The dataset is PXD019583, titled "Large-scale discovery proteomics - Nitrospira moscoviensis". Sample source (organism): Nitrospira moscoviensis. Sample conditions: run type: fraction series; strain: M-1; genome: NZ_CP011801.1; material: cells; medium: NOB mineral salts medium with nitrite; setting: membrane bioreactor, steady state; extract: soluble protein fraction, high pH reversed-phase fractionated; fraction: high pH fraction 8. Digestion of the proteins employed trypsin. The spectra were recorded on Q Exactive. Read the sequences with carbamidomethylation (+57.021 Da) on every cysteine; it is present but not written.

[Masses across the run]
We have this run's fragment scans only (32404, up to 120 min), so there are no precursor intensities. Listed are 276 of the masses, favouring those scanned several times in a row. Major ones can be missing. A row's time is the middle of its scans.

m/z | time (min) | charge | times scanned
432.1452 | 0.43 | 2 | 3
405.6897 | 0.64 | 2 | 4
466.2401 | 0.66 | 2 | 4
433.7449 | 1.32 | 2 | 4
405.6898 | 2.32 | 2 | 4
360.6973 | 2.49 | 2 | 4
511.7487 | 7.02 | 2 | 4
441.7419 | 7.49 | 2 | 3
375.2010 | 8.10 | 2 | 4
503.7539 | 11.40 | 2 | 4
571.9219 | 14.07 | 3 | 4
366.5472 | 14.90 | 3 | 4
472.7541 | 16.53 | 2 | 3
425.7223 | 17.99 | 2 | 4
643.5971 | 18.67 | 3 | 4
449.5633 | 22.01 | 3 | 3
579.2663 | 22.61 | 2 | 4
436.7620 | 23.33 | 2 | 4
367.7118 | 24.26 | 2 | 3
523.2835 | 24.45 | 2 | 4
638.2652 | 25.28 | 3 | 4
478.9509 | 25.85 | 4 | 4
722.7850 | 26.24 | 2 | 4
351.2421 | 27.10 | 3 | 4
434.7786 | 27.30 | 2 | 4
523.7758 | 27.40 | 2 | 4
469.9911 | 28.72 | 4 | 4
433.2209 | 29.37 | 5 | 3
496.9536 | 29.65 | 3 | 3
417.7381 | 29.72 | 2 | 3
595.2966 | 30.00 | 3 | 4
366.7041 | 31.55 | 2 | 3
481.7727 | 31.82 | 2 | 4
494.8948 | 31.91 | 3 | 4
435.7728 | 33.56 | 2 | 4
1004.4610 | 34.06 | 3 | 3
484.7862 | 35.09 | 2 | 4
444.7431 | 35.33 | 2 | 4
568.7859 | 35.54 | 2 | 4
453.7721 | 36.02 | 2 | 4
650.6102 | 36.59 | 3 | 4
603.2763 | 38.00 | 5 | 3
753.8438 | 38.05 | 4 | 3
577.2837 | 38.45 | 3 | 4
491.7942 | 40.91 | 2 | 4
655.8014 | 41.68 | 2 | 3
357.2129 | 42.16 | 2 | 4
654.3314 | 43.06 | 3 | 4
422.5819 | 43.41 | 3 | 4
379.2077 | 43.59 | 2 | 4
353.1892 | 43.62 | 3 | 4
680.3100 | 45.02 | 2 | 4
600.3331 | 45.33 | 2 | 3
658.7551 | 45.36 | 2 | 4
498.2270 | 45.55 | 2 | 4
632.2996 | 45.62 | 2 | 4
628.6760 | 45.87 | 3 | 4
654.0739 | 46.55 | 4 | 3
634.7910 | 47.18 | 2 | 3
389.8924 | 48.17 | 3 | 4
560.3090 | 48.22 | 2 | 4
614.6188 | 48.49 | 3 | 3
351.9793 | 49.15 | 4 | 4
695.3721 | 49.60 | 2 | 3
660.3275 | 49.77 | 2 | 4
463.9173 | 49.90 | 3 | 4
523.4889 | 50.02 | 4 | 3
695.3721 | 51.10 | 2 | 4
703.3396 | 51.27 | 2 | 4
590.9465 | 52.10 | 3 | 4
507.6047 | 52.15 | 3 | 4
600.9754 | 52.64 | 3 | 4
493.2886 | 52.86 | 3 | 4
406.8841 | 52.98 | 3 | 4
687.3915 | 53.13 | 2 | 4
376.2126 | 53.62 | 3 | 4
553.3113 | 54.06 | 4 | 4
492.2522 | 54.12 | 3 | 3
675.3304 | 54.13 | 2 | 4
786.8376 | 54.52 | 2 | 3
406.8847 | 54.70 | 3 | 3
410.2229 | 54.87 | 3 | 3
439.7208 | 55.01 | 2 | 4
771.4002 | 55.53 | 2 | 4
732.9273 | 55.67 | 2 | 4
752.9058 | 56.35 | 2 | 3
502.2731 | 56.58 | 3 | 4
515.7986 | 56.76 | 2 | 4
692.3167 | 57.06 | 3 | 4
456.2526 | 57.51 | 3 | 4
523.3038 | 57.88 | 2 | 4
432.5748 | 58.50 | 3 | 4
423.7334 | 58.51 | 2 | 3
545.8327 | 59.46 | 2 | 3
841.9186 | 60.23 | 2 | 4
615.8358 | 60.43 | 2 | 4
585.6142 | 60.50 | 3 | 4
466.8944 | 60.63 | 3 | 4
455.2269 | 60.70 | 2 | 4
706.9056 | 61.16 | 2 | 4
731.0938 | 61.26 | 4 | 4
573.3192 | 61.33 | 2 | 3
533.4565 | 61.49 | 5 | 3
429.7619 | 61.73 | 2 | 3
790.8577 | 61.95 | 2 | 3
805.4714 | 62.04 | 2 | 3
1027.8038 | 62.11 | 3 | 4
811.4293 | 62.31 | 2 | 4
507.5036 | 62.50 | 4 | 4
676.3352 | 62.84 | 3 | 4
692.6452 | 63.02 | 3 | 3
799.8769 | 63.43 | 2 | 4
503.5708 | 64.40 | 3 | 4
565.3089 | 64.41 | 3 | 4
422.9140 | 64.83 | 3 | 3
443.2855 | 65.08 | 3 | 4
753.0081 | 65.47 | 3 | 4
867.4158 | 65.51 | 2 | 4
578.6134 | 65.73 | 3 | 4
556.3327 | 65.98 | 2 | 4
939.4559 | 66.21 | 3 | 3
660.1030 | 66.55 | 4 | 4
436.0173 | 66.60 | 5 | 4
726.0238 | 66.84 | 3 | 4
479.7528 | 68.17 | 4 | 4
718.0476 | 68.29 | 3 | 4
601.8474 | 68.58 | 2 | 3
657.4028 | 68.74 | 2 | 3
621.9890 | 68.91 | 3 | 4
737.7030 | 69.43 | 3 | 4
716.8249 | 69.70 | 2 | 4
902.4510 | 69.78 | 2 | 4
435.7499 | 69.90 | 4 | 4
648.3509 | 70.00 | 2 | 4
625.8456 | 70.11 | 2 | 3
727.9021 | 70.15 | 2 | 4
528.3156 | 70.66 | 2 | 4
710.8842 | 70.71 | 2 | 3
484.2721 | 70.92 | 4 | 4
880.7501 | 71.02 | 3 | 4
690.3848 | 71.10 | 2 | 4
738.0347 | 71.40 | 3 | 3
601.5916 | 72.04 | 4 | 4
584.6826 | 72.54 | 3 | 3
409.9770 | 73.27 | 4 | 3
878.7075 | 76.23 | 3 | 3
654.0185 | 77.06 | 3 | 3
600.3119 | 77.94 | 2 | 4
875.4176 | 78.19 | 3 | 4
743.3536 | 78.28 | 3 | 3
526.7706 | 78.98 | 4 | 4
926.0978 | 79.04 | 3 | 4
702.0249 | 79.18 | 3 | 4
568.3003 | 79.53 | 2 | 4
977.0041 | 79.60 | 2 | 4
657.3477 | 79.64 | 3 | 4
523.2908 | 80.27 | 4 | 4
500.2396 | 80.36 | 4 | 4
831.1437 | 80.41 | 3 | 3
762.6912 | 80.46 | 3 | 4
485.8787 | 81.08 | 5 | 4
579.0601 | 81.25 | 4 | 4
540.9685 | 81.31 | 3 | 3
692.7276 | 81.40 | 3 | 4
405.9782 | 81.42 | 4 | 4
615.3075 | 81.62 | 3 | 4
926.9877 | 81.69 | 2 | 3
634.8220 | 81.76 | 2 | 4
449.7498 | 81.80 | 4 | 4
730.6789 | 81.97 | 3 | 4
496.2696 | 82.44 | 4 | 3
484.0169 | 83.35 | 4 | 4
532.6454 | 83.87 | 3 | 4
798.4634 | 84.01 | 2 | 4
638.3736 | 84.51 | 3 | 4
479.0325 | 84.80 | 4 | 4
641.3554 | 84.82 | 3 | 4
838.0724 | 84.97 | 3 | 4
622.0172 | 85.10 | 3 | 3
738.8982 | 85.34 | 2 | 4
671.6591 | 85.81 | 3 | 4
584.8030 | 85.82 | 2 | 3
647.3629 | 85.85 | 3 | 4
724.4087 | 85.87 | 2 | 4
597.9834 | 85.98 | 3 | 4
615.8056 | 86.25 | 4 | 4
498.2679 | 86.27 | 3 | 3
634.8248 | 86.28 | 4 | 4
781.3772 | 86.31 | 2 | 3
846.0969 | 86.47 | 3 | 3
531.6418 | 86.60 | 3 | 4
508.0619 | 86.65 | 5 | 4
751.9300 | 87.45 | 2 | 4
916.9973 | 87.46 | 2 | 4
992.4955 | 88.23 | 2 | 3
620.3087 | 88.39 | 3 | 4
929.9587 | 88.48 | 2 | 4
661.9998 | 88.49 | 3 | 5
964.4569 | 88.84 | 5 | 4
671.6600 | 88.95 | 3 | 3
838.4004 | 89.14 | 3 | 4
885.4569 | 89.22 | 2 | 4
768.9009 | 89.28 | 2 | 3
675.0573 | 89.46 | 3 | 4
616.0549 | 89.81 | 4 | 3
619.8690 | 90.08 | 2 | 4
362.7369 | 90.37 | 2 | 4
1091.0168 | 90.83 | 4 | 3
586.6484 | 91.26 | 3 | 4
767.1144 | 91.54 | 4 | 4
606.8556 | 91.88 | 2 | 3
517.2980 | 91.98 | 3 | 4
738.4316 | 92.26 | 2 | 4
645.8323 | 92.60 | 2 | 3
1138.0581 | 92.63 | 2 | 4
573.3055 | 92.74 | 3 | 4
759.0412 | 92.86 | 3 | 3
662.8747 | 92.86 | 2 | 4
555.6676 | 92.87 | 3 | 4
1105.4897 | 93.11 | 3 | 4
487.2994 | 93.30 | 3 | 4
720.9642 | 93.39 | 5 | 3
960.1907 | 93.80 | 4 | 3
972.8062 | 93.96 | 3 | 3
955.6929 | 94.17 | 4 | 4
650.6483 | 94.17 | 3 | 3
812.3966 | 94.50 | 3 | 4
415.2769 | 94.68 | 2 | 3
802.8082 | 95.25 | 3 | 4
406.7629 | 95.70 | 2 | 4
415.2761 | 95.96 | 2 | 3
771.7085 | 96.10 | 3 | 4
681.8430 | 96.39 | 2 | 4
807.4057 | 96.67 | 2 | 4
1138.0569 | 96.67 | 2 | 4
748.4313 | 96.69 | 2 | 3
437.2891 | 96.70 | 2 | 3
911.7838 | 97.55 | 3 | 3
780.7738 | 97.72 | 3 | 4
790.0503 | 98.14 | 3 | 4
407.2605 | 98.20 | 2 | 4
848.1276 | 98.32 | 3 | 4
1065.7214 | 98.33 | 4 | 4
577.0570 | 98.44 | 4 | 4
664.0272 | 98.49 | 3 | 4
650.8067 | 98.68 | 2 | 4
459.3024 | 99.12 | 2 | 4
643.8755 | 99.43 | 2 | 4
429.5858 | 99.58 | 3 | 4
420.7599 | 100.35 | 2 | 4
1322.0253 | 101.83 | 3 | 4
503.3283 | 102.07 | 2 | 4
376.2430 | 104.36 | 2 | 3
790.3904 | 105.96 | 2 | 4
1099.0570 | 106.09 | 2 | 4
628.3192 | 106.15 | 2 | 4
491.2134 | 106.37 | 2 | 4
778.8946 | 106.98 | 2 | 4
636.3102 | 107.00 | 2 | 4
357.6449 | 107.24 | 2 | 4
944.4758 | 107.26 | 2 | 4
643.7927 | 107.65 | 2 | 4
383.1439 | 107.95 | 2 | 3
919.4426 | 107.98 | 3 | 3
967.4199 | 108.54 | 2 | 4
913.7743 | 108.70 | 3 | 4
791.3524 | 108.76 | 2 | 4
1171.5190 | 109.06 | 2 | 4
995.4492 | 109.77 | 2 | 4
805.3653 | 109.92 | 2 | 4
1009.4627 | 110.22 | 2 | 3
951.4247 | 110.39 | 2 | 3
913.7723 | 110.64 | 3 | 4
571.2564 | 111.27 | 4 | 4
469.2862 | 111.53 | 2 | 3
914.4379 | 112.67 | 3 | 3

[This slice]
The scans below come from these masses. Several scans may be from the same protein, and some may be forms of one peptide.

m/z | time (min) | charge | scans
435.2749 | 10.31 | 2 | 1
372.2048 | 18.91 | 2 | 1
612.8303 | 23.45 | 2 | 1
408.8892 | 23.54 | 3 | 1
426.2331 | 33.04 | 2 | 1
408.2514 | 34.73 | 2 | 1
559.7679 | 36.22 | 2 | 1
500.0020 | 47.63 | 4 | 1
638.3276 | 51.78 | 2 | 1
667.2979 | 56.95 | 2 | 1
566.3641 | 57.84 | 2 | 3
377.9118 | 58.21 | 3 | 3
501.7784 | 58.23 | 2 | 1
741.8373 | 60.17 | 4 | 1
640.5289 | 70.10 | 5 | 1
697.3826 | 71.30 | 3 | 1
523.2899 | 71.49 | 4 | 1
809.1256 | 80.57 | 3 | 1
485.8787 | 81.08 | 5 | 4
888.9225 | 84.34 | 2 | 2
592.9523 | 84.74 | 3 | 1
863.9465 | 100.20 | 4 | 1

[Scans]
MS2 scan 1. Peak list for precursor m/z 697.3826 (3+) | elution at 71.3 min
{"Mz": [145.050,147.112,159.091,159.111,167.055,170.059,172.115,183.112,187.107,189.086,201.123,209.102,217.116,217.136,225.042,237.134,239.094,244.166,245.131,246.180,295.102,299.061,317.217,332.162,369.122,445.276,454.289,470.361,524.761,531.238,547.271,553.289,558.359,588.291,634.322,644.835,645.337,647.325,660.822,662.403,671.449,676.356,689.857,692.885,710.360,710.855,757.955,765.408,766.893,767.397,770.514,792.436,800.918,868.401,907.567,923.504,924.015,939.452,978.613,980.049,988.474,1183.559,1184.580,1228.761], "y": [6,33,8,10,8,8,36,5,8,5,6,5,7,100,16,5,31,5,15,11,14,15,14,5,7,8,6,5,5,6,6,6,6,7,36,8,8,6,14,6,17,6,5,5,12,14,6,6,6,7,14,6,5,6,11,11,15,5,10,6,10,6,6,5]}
Top candidate: MLSEDKASHLAHVILQAVK (0.99)
Peaks accounted for: 147.112 y1 | 246.180 y2 | 317.217 y3 | 159.111 y3^2+ | 445.276 y4 | 558.359 y5 | 671.449 y6 | 770.514 y7 | 907.567 y8 | 454.289 y8^2+ | 978.613 y9 | 1228.761 y11 | 757.955 y14^2+ | 923.504 y17^2+ | 980.049 y18^2+ | 245.131 b2 | 332.162 b3 | 1183.559 b11 | 660.822 b12^2+ | 710.360 b13^2+ | 766.893 b14^2+ | 217.136 a2 | 183.112 LS-H2O internal | 201.123 LS internal | 209.102 AH internal | 237.134 HV internal | 710.855 b13^2+ iso1 | 767.397 b14^2+ iso1

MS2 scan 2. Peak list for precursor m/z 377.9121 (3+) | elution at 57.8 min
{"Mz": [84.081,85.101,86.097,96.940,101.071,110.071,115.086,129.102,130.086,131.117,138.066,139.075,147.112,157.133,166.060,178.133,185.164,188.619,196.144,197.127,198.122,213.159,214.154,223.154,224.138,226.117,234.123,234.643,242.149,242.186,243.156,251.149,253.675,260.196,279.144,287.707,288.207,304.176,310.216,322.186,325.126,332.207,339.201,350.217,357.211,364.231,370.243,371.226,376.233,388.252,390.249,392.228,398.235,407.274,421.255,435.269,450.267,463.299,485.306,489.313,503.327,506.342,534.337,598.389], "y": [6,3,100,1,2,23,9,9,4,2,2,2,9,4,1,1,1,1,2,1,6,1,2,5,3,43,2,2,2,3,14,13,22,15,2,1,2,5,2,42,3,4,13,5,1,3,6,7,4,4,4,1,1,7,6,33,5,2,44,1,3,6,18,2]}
Top candidate: ALHLVLPQLK (0.99)
Peaks accounted for: 147.112 y1 | 260.196 y2 | 388.252 y3 | 485.306 y4 | 243.156 y4^2+ | 598.389 y5 | 322.186 b3 | 435.269 b4 | 534.337 b5 | 129.102 y1-H2O | 130.086 y1-NH3 | 242.186 y2-H2O | 370.243 y3-H2O | 371.226 y3-NH3 | 234.643 y4-NH3^2+ | 304.176 b3-H2O | 157.133 a2 | 407.274 a4 | 506.342 a5 | 185.164 LV-CO internal | 198.122 PQ-CO internal | 213.159 LV internal | 214.154 QL-CO internal | 223.154 LH-CO internal | 226.117 PQ internal | 242.149 QL internal | 251.149 LH internal | 339.201 LPQ internal | 350.217 HLV internal | 364.231 LHL internal | 463.299 LHLV internal | 84.081 imm K-NH3 | 86.097 imm L/I | 101.071 imm Q | 110.071 imm H

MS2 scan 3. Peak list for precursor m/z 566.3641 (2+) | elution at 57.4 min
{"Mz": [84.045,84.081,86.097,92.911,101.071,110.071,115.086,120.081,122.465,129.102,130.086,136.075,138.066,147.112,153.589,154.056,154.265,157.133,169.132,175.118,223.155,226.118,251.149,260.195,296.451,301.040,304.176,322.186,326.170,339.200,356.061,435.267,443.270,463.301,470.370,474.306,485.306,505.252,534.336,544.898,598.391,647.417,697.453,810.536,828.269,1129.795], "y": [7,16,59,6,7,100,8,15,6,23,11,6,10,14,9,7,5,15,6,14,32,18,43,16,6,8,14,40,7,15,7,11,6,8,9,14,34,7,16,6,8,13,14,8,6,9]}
Same neutral mass as scan 2, in a different charge state and at about the same time. The peaks in common include that scan's b3, b4, b5, y1, y2, y4 and y5.
Top candidate: ALHLVLPQLK (0.99)
Peaks accounted for: 147.112 y1 | 260.195 y2 | 485.306 y4 | 598.391 y5 | 697.453 y6 | 810.536 y7 | 474.306 y8^2+ | 322.186 b3 | 435.267 b4 | 534.336 b5 | 647.417 b6 | 129.102 y1-H2O | 130.086 y1-NH3 | 304.176 b3-H2O | 157.133 a2 | 223.155 LH-CO internal | 226.118 PQ internal | 251.149 LH internal | 339.200 LPQ internal | 463.301 LHLV internal | 84.045 imm Q-NH3 | 84.081 imm K-NH3 | 86.097 imm L/I | 101.071 imm Q | 110.071 imm H

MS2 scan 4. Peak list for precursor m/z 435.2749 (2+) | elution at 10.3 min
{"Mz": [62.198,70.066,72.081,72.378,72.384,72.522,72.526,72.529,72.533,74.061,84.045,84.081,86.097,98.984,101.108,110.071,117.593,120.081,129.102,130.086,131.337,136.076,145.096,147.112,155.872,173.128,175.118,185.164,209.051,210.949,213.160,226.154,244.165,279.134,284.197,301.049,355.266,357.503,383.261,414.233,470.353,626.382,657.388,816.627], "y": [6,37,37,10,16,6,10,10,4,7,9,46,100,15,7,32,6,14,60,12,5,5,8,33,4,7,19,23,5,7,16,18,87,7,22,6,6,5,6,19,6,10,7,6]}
Top candidate: VLAVKDPK (0.99)
Peaks accounted for: 147.112 y1 | 244.165 y2 | 657.388 y6 | 213.160 b2 | 284.197 b3 | 383.261 b4 | 626.382 b6 | 129.102 y1-H2O | 130.086 y1-NH3 | 226.154 y2-H2O | 185.164 a2 | 355.266 a4 | 414.233 AVKD internal | 70.066 imm P | 72.081 imm V | 84.081 imm K-NH3 | 86.097 imm L/I | 101.108 imm K

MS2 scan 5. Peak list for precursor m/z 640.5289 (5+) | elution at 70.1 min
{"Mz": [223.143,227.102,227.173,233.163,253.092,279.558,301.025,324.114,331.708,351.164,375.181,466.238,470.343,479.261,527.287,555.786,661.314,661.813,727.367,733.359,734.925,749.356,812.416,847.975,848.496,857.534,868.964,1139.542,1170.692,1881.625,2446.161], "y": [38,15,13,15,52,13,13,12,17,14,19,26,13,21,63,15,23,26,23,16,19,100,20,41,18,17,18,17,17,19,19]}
Top candidate: LLHDPLTTFLSEREPKPDTMKPADYQR (0.60)
Peaks accounted for: 466.238 y3 | 749.356 y6 | 375.181 y6^2+ | 661.314 y11^2+ | 227.173 b2 | 479.261 b4 | 661.813 y11^2+ iso1

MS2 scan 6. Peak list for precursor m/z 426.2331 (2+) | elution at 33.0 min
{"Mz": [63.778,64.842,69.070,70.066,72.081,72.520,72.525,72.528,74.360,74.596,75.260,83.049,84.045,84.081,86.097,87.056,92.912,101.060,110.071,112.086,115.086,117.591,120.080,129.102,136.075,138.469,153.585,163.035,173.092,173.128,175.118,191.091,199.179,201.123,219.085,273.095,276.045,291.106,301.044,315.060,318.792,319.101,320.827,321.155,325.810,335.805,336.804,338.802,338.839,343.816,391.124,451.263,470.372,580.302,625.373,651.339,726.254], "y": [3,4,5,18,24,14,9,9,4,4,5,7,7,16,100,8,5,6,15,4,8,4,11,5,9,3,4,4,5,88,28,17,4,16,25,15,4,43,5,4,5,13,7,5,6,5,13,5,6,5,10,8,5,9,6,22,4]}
Top candidate: SLAEIYR (0.90)
Peaks accounted for: 175.118 y1 | 451.263 y3 | 580.302 y4 | 651.339 y5 | 201.123 b2 | 321.155 y2-NH3 | 173.128 a2 | 84.045 imm E-H2O | 86.097 imm L/I | 112.086 imm R-NH3 | 136.075 imm Y

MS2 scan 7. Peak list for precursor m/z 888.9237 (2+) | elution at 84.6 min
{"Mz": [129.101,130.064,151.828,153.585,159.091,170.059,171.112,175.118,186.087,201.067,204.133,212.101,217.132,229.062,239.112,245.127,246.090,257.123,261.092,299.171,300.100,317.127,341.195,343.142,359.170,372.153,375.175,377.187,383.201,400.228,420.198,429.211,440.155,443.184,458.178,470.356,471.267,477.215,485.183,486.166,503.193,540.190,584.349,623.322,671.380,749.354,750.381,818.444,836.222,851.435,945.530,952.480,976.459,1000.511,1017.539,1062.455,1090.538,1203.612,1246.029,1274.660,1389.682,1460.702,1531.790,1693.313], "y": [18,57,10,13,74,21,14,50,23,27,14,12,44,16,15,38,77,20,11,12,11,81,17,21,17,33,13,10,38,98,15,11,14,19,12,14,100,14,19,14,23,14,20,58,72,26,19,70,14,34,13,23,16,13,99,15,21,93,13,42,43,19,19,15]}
Top candidate: MNAADAWQAFSIAPQR (0.99)
Peaks accounted for: 175.118 y1 | 400.228 y3 | 471.267 y4 | 584.349 y5 | 671.380 y6 | 818.444 y7 | 1017.539 y9 | 1203.612 y10 | 1274.660 y11 | 1389.682 y12 | 246.090 b2 | 317.127 b3 | 503.193 b5 | 383.201 y3-NH3 | 1000.511 y9-NH3 | 229.062 b2-NH3 | 300.100 b3-NH3 | 485.183 b5-H2O | 486.166 b5-NH3 | 186.087 NA internal | 257.123 NAA internal | 372.153 NAAD internal | 159.091 imm W

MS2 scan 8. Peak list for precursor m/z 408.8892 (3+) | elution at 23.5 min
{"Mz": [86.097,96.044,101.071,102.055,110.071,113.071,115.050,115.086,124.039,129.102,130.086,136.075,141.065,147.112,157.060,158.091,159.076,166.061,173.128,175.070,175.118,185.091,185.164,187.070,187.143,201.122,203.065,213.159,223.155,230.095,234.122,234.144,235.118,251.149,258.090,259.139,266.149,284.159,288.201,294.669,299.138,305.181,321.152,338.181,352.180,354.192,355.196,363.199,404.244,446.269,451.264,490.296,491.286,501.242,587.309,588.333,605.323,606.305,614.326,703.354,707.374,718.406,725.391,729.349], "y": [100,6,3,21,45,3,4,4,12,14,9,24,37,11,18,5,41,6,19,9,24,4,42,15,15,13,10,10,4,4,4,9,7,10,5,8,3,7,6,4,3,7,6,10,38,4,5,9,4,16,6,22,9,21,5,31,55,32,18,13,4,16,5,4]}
Top candidate: GESLIHPSVASK (0.99)
Peaks accounted for: 147.112 y1 | 234.144 y2 | 305.181 y3 | 404.244 y4 | 588.333 y6 | 294.669 y6^2+ | 725.391 y7 | 363.199 y7^2+ | 187.070 b2 | 129.102 y1-H2O | 130.086 y1-NH3 | 707.374 y7-H2O | 354.192 y7-H2O^2+ | 159.076 a2 | 266.149 PSV-H2O internal | 284.159 PSV internal | 355.196 PSVA internal | 451.264 SLIH internal | 86.097 imm L/I | 102.055 imm E | 110.071 imm H

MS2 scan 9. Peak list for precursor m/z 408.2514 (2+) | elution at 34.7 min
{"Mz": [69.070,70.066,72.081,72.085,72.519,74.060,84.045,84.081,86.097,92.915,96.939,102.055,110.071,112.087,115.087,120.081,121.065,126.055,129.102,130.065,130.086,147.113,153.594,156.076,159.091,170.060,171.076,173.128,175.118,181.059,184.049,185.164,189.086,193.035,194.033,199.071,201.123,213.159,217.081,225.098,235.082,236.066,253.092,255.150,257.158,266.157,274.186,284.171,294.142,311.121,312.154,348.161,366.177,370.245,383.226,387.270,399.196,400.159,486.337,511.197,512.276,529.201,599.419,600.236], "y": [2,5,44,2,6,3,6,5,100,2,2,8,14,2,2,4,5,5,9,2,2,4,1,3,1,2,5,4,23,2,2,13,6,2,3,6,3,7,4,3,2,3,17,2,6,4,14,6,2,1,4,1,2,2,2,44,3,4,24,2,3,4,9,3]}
Top candidate: ESLVLVR (0.99)
Peaks accounted for: 175.118 y1 | 274.186 y2 | 387.270 y3 | 486.337 y4 | 599.419 y5 | 217.081 b2 | 257.158 y2-NH3 | 370.245 y3-NH3 | 199.071 b2-H2O | 312.154 b3-H2O | 102.055 a1 | 189.086 a2 | 173.128 SL-CO internal | 185.164 LV-CO internal | 201.123 SL internal | 213.159 LV internal | 72.081 imm V | 84.045 imm E-H2O | 86.097 imm L/I | 112.087 imm R-NH3
Probably co-isolated: DHFEAILDHK/3 at m/z 408.87, with 147.113 y1 | 253.092 b2 | 284.171 y2 | 399.196 y3 | 400.159 b3 | 512.276 y4 | 529.201 b4 | 600.236 b5

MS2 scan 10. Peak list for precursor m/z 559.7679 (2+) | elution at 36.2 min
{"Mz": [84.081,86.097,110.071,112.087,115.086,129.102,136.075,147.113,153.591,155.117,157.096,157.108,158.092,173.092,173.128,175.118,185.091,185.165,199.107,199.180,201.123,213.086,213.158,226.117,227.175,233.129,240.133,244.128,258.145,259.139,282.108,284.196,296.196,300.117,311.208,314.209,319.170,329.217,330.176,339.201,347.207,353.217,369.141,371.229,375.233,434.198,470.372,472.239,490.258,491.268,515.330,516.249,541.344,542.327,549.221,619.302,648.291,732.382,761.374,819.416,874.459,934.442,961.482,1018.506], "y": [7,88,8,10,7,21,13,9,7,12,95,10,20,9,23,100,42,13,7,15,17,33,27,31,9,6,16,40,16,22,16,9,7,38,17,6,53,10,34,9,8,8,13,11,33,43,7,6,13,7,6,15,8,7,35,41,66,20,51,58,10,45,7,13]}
Top candidate: SPDSIEDSIR (0.99)
Peaks accounted for: 175.118 y1 | 375.233 y3 | 490.258 y4 | 619.302 y5 | 732.382 y6 | 819.416 y7 | 934.442 y8 | 516.249 y9^2+ | 185.091 b2 | 300.117 b3 | 157.108 y1-H2O | 158.092 y1-NH3 | 282.108 b3-H2O | 369.141 b4-H2O | 157.096 a2 | 173.128 SI-CO internal | 201.123 SI internal | 213.086 PD internal | 86.097 imm L/I | 112.087 imm R-NH3

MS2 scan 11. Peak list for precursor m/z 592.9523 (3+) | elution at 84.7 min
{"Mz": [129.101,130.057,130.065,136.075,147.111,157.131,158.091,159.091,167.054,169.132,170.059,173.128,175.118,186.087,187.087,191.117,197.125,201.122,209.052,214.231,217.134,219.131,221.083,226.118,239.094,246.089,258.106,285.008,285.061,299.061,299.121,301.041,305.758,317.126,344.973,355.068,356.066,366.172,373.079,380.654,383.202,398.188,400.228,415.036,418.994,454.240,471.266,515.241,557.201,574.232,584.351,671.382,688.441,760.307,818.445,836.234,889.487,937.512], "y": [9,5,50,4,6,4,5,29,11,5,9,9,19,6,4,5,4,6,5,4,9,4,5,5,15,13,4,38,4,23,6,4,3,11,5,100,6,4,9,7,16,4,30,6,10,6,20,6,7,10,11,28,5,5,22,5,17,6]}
Same neutral mass as scan 7, in a different charge state and at about the same time. Shared peaks include scan 7's b2, b3, y1, y3, y4, y5, y6 and y7.
Top candidate: MNAADAWQAFSIAPQR (0.99)
Peaks accounted for: 175.118 y1 | 400.228 y3 | 471.266 y4 | 584.351 y5 | 671.382 y6 | 818.445 y7 | 889.487 y8 | 246.089 b2 | 317.126 b3 | 574.232 b6 | 760.307 b7 | 158.091 y1-NH3 | 383.202 y3-NH3 | 454.240 y4-NH3 | 299.121 b3-H2O | 557.201 b6-NH3 | 258.106 AAD internal | 159.091 imm W

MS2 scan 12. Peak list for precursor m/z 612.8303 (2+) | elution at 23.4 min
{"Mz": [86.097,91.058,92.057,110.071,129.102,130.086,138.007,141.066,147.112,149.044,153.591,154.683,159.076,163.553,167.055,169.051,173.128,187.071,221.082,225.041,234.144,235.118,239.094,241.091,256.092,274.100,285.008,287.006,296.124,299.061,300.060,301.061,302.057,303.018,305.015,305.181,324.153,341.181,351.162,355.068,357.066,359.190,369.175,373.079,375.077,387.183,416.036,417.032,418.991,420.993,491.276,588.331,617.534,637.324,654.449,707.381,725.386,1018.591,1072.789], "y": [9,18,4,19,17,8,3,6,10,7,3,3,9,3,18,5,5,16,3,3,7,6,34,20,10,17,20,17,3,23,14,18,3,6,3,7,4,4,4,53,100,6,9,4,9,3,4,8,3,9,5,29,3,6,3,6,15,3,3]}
Same neutral mass as scan 8, in a different charge state and at about the same time. The peaks in common include that scan's b2, y1, y2, y3, y6 and y7.
Top candidate: GESLIHPSVASK (0.99)
Peaks accounted for: 147.112 y1 | 234.144 y2 | 305.181 y3 | 491.276 y5 | 588.331 y6 | 725.386 y7 | 187.071 b2 | 274.100 b3 | 387.183 b4 | 637.324 b6 | 129.102 y1-H2O | 130.086 y1-NH3 | 707.381 y7-H2O | 256.092 b3-H2O | 369.175 b4-H2O | 159.076 a2 | 359.190 a4 | 86.097 imm L/I | 110.071 imm H

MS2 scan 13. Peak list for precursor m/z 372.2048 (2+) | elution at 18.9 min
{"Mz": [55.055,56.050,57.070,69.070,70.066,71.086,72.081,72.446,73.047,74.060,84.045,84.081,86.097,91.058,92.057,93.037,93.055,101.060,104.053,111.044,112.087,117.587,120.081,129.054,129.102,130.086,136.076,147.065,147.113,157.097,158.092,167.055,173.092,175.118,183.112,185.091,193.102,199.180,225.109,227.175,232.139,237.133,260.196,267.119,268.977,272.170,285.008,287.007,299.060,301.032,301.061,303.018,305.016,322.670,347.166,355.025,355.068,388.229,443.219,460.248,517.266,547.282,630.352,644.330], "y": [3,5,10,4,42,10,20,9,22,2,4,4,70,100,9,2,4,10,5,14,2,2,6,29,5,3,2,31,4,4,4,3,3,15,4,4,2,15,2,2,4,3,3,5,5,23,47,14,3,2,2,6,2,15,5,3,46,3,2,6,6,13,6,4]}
Top candidate: VPSLGDR (0.98)
Peaks accounted for: 175.118 y1 | 347.166 y3 | 460.248 y4 | 547.282 y5 | 644.330 y6 | 322.670 y6^2+ | 158.092 y1-NH3 | 443.219 y4-NH3 | 70.066 imm P | 72.081 imm V | 86.097 imm L/I | 112.087 imm R-NH3

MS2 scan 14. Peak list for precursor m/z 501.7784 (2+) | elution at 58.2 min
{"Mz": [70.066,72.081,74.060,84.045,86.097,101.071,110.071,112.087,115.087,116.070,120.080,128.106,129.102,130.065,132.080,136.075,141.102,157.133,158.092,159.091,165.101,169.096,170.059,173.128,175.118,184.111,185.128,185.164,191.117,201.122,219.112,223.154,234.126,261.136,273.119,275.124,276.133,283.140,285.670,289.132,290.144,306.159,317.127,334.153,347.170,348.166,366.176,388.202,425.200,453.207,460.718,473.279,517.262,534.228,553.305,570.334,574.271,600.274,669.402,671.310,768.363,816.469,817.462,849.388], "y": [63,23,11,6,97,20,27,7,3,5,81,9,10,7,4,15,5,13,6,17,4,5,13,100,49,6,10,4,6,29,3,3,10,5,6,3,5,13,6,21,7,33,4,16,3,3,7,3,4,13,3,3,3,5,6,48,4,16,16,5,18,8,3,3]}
Top candidate: WFVPGQIR (0.99)
Peaks accounted for: 175.118 y1 | 473.279 y4 | 570.334 y5 | 285.670 y5^2+ | 669.402 y6 | 816.469 y7 | 334.153 b2 | 158.092 y1-NH3 | 553.305 y5-NH3 | 306.159 a2 | 283.140 PGQ internal | 70.066 imm P | 72.081 imm V | 84.045 imm Q-NH3 | 86.097 imm L/I | 101.071 imm Q | 112.087 imm R-NH3 | 120.080 imm F | 159.091 imm W
Probably co-isolated: TVIAFQAHHIDPAFYDR/4 at m/z 501.00, with 201.122 b2 | 290.144 y2 | 453.207 y3 | 600.274 y4 | 671.310 y5 | 768.363 y6

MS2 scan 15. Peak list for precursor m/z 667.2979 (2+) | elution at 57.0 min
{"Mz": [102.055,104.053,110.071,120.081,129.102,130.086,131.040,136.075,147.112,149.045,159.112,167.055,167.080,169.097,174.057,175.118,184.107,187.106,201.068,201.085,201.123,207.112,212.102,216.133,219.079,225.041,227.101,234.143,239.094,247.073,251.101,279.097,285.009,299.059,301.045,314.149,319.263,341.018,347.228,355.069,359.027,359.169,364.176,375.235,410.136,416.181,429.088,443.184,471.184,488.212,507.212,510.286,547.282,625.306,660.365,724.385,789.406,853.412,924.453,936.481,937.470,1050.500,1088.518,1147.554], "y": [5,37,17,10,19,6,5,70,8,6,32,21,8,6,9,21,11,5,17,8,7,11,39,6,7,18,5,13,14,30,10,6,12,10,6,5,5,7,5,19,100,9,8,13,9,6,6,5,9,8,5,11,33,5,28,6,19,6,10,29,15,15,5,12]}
Top candidate: MDYAEVDYISK (0.99)
Peaks accounted for: 147.112 y1 | 234.143 y2 | 347.228 y3 | 510.286 y4 | 724.385 y6 | 924.453 y8 | 247.073 b2 | 410.136 b3 | 129.102 y1-H2O | 130.086 y1-NH3 | 216.133 y2-H2O | 219.079 a2 | 102.055 imm E | 104.053 imm M | 136.075 imm Y
Probably co-isolated: SVPNFEIGDTVR/2 at m/z 667.34, with 175.118 y1 | 187.106 b2 | 375.235 y3 | 547.282 y5 | 660.365 y6 | 789.406 y7

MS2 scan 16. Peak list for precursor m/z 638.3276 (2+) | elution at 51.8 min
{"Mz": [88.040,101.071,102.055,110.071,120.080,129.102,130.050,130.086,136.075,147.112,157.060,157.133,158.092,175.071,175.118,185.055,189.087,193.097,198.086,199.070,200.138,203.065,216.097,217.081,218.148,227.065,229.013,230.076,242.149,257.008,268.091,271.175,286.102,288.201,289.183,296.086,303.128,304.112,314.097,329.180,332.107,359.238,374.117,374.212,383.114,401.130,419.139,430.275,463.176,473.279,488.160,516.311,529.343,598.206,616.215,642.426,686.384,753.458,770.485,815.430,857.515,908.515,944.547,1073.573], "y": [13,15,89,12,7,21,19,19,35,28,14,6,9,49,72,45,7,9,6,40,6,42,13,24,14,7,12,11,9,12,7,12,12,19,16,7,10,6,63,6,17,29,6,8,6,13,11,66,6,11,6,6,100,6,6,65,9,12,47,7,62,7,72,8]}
Top candidate: DSESSQIVAAIR (0.99)
Peaks accounted for: 175.118 y1 | 288.201 y2 | 359.238 y3 | 430.275 y4 | 529.343 y5 | 642.426 y6 | 770.485 y7 | 857.515 y8 | 944.547 y9 | 203.065 b2 | 332.107 b3 | 419.139 b4 | 158.092 y1-NH3 | 271.175 y2-NH3 | 753.458 y7-NH3 | 185.055 b2-H2O | 314.097 b3-H2O | 401.130 b4-H2O | 488.160 b5-H2O | 616.215 b6-H2O | 88.040 a1 | 175.071 a2 | 304.112 a3 | 189.087 SE-CO internal | 198.086 SQ-H2O internal | 199.070 SE-H2O internal | 216.097 SQ internal | 217.081 SE internal | 242.149 QI internal | 303.128 SSQ internal | 329.180 SQI internal | 101.071 imm Q | 102.055 imm E

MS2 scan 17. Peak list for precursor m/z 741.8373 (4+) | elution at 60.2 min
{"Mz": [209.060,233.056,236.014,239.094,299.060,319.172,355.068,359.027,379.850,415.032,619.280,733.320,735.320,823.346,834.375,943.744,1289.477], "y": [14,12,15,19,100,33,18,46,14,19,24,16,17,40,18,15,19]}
Top candidate: no peptide assigned

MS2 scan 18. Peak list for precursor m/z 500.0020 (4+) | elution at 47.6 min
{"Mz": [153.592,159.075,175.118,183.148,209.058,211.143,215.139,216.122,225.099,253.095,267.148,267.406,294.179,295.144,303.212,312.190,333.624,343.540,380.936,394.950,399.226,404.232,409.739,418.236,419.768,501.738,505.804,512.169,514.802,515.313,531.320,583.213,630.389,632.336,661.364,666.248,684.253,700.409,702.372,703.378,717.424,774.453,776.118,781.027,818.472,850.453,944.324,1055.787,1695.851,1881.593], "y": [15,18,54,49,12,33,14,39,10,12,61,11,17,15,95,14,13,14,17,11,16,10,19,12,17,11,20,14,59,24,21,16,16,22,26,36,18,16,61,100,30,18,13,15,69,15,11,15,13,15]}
Top candidate: GDDHSATVDAPLTSVIDKR (0.99)
Peaks accounted for: 175.118 y1 | 303.212 y2 | 418.236 y3 | 531.320 y4 | 630.389 y5 | 717.424 y6 | 818.472 y7 | 409.739 y7^2+ | 514.802 y9^2+ | 343.540 y9^3+ | 512.169 b5 | 583.213 b6 | 684.253 b7 | 505.804 y9-H2O^2+ | 666.248 b7-H2O | 333.624 b7-H2O^2+ | 159.075 SA internal | 183.148 PL-CO internal | 211.143 PL internal | 215.139 LT internal | 225.099 HS internal | 294.179 PLT-H2O internal | 312.190 PLT internal

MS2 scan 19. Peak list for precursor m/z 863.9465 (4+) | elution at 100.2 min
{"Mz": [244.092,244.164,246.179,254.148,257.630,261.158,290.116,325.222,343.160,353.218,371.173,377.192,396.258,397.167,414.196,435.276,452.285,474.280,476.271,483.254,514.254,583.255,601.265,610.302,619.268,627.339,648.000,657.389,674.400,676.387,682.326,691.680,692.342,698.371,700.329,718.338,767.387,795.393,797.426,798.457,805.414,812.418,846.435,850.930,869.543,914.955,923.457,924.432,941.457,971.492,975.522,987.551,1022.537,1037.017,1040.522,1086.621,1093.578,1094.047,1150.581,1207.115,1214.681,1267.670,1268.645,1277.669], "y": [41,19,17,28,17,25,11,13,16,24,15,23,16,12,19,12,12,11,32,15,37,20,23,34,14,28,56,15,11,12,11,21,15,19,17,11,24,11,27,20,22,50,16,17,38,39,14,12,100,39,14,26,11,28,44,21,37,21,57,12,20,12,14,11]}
Top candidate: IAAPTRPISADTTHMHQLMLNLVENALHAMR (0.90)
Peaks accounted for: 377.192 y3 | 514.254 y4 | 257.630 y4^2+ | 627.339 y5 | 698.371 y6 | 812.418 y7 | 941.457 y8 | 1040.522 y9 | 1267.670 y11 | 353.218 b4 | 850.930 b16^2+ | 914.955 b17^2+ | 610.302 b17^3+ | 971.492 b18^2+ | 648.000 b18^3+ | 1037.017 b19^2+ | 691.680 b19^3+ | 1093.578 b20^2+ | 1150.581 b21^2+ | 767.387 b21^3+ | 1207.115 b22^2+ | 795.393 y7-NH3 | 923.457 y8-H2O | 924.432 y8-NH3 | 1277.669 b13-H2O | 325.222 a4 | 244.092 EN internal | 343.160 VEN internal | 414.196 VENA internal

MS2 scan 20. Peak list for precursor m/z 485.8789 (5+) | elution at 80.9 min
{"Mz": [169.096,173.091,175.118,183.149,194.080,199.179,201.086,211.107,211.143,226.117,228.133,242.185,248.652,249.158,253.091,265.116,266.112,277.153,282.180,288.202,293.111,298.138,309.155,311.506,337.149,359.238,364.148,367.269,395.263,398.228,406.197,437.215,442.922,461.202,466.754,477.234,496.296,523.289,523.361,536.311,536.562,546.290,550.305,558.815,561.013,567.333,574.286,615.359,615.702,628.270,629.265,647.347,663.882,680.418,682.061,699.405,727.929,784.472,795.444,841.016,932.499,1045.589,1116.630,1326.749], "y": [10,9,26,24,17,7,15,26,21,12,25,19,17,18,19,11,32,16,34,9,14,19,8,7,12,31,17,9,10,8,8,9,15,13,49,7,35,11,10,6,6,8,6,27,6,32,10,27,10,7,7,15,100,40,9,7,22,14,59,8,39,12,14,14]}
Top candidate: VQGPAEYLLKPLALHDLAHAIR (0.99)
Peaks accounted for: 175.118 y1 | 288.202 y2 | 359.238 y3 | 496.296 y4 | 248.652 y4^2+ | 567.333 y5 | 680.418 y6 | 795.444 y7 | 398.228 y7^2+ | 932.499 y8 | 466.754 y8^2+ | 311.506 y8^3+ | 1045.589 y9 | 523.289 y9^2+ | 1116.630 y10 | 558.815 y10^2+ | 615.359 y11^2+ | 1326.749 y12 | 663.882 y12^2+ | 442.922 y12^3+ | 727.929 y13^2+ | 784.472 y14^2+ | 841.016 y15^2+ | 561.013 y15^3+ | 682.061 y18^3+ | 228.133 b2 | 550.305 b10^2+ | 211.107 b2-NH3 | 169.096 PA internal | 173.091 AE-CO internal | 183.149 PL-CO internal | 201.086 AE internal | 211.143 PL internal | 226.117 GPA internal | 242.185 LK internal | 249.158 YL-CO internal | 253.091 HD internal | 265.116 EY-CO internal | 277.153 YL internal | 282.180 PLA internal | 293.111 EY internal | 298.138 PAE internal | 364.148 AEY internal | 395.263 PLAL internal | 406.197 EYL internal | 437.215 ALHD internal | 461.202 PAEY internal | 477.234 AEYL internal | 574.286 PAEYL internal | 647.347 PLALHD internal

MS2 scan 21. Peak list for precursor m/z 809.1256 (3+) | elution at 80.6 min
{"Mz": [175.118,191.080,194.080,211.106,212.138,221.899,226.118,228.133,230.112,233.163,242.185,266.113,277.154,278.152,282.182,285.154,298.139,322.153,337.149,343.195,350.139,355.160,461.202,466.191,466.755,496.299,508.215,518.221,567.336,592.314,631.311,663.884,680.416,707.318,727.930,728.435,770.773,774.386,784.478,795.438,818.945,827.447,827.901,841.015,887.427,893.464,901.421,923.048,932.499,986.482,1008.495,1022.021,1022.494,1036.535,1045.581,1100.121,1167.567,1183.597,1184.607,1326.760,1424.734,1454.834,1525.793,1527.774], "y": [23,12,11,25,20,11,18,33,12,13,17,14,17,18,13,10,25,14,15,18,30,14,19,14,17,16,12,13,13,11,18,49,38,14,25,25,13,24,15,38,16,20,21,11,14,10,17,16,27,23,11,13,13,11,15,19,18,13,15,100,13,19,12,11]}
The same neutral mass as scan 20, at another charge and at about the same time. Recurring here: scan 20's y8, y8^2+, y9, y12, y12^2+, y13^2+, y14^2+ and y15^2+.
Top candidate: VQGPAEYLLKPLALHDLAHAIR (0.99)
Peaks accounted for: 175.118 y1 | 496.299 y4 | 567.336 y5 | 680.416 y6 | 795.438 y7 | 932.499 y8 | 466.755 y8^2+ | 1045.581 y9 | 1326.760 y12 | 663.884 y12^2+ | 1454.834 y13 | 727.930 y13^2+ | 784.478 y14^2+ | 841.015 y15^2+ | 228.133 b2 | 285.154 b3 | 211.106 b2-NH3 | 226.118 GPA internal | 282.182 PLA internal | 298.139 PAE internal | 355.160 GPAE internal | 461.202 PAEY internal | 728.435 y13^2+ iso1

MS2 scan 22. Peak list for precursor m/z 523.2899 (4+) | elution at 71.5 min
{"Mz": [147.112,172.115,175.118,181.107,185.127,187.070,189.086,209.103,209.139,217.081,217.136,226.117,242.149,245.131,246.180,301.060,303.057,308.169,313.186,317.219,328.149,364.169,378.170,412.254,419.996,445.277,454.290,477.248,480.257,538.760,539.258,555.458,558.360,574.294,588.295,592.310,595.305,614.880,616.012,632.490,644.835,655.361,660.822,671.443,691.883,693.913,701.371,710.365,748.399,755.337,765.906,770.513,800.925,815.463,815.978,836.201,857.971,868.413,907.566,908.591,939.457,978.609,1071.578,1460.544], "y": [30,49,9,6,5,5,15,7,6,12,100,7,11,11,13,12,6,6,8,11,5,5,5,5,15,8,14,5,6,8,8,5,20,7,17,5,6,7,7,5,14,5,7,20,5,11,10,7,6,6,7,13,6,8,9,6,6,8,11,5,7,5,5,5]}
The same neutral mass as scan 1, in a different charge state and at about the same time. Recurring here: that scan's y3, y4, y5, y6, y7, y8, y8^2+ and y9.
Top candidate: MLSEDKASHLAHVILQAVK (0.99)
Peaks accounted for: 147.112 y1 | 246.180 y2 | 317.219 y3 | 445.277 y4 | 558.360 y5 | 671.443 y6 | 770.513 y7 | 907.566 y8 | 454.290 y8^2+ | 978.609 y9 | 614.880 y11^2+ | 693.913 y13^2+ | 815.463 y15^2+ | 616.012 y17^3+ | 245.131 b2 | 660.822 b12^2+ | 710.365 b13^2+ | 217.136 a2 | 181.107 AH-CO internal | 185.127 LA internal | 189.086 SE-CO internal | 209.103 AH internal | 217.081 SE internal | 242.149 LQ internal | 308.169 AHV internal | 313.186 LQA internal | 412.254 LQAV internal

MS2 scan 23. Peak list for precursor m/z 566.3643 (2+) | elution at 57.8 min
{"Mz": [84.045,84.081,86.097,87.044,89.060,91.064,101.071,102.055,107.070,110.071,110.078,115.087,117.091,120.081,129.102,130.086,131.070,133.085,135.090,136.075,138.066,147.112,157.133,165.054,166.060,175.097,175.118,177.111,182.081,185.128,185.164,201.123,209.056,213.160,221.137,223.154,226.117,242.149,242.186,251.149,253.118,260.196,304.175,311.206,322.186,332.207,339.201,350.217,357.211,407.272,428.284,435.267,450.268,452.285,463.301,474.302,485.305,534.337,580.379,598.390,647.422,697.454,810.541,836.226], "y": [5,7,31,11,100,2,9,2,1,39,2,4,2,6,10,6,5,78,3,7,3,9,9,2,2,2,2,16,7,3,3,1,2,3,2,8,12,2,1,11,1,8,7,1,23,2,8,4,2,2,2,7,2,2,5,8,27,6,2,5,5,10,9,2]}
Same precursor as scan 3 and at about the same time. The peaks in common include that scan's b6, y1, y2, y4, y5, y6, y7 and y8^2+.
Top candidate: ALHLVLPQLK (0.99)
Peaks accounted for: 147.112 y1 | 260.196 y2 | 485.305 y4 | 598.390 y5 | 697.454 y6 | 810.541 y7 | 474.302 y8^2+ | 185.128 b2 | 322.186 b3 | 435.267 b4 | 534.337 b5 | 647.422 b6 | 129.102 y1-H2O | 130.086 y1-NH3 | 242.186 y2-H2O | 304.175 b3-H2O | 157.133 a2 | 407.272 a4 | 339.201 LPQ internal | 350.217 HLV internal | 452.285 LPQL internal | 463.301 LHLV internal | 84.045 imm Q-NH3 | 84.081 imm K-NH3 | 86.097 imm L/I | 101.071 imm Q | 110.071 imm H

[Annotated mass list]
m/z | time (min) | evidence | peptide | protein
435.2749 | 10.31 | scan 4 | VLAVKDPK | gapA
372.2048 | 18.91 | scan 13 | VPSLGDR | Alternative thymidylate synthase-like protein (A0A0K2GJU8)
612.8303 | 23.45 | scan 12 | GESLIHPSVASK | liaR
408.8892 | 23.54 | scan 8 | GESLIHPSVASK | liaR
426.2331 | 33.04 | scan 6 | SLAEIYR | Alternative thymidylate synthase-like protein (A0A0K2GJU8)
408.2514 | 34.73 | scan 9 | ESLVLVR | exbD
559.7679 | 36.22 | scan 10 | SPDSIEDSIR | Alternative thymidylate synthase-like protein (A0A0K2GJU8)
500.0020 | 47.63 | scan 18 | GDDHSATVDAPLTSVIDKR | gapA
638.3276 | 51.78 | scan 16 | DSESSQIVAAIR | liaR
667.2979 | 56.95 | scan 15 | MDYAEVDYISK | Alternative thymidylate synthase-like protein (A0A0K2GJU8)
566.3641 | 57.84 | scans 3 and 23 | ALHLVLPQLK | gapA
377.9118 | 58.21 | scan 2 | ALHLVLPQLK | gapA
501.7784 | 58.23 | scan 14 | WFVPGQIR | Alternative thymidylate synthase-like protein (A0A0K2GJU8)
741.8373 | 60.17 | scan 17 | no label | -
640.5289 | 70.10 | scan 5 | LLHDPLTTFLSEREPKPDTMKPADYQR (uncertain) | Alternative thymidylate synthase-like protein (A0A0K2GJU8), if the peptide is right
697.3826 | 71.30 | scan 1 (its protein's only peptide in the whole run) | MLSEDKASHLAHVILQAVK | DUF507 domain-containing protein (A0A0K2GBB8) (rests on one peptide)
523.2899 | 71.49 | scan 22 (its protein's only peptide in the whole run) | MLSEDKASHLAHVILQAVK | DUF507 domain-containing protein (A0A0K2GBB8) (rests on one peptide)
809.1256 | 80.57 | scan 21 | VQGPAEYLLKPLALHDLAHAIR | histidine kinase (A0A0K2G6N9)
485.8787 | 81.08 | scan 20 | VQGPAEYLLKPLALHDLAHAIR | histidine kinase (A0A0K2G6N9)
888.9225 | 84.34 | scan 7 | MNAADAWQAFSIAPQR | histidine kinase (A0A0K2G6N9)
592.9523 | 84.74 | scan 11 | MNAADAWQAFSIAPQR | histidine kinase (A0A0K2G6N9)
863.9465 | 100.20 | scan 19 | IAAPTRPISADTTHMHQLMLNLVENALHAMR | histidine kinase (A0A0K2G6N9)

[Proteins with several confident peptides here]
- Scans 2, 3, 4, 18 and 23: 3 peptides of Glyceraldehyde-3-phosphate dehydrogenase (gapA, A0A0K2G8Y1). These scans cover residues 74-81, 215-224 and 287-305 of its 337 residues.
- Scans 6, 10, 13, 14 and 15: 5 peptides of Alternative thymidylate synthase-like protein (NITMOv2_4862, A0A0K2GJU8). These scans cover residues 31-40, 107-114, 128-134, 439-449 and 475-481 of its 495 residues. Scan 5 may belong here too.
- Scans 7, 11, 19, 20 and 21: 3 peptides of histidine kinase (NITMOv2_0173, A0A0K2G6N9). These scans cover residues 657-687, 838-853 and 901-922 of its 956 residues.
- Scans 8, 12 and 16: 2 peptides of Transcriptional regulatory protein LiaR (liaR, A0A0K2G7I0). These scans cover residues 107-118 and 123-134 of its 223 residues.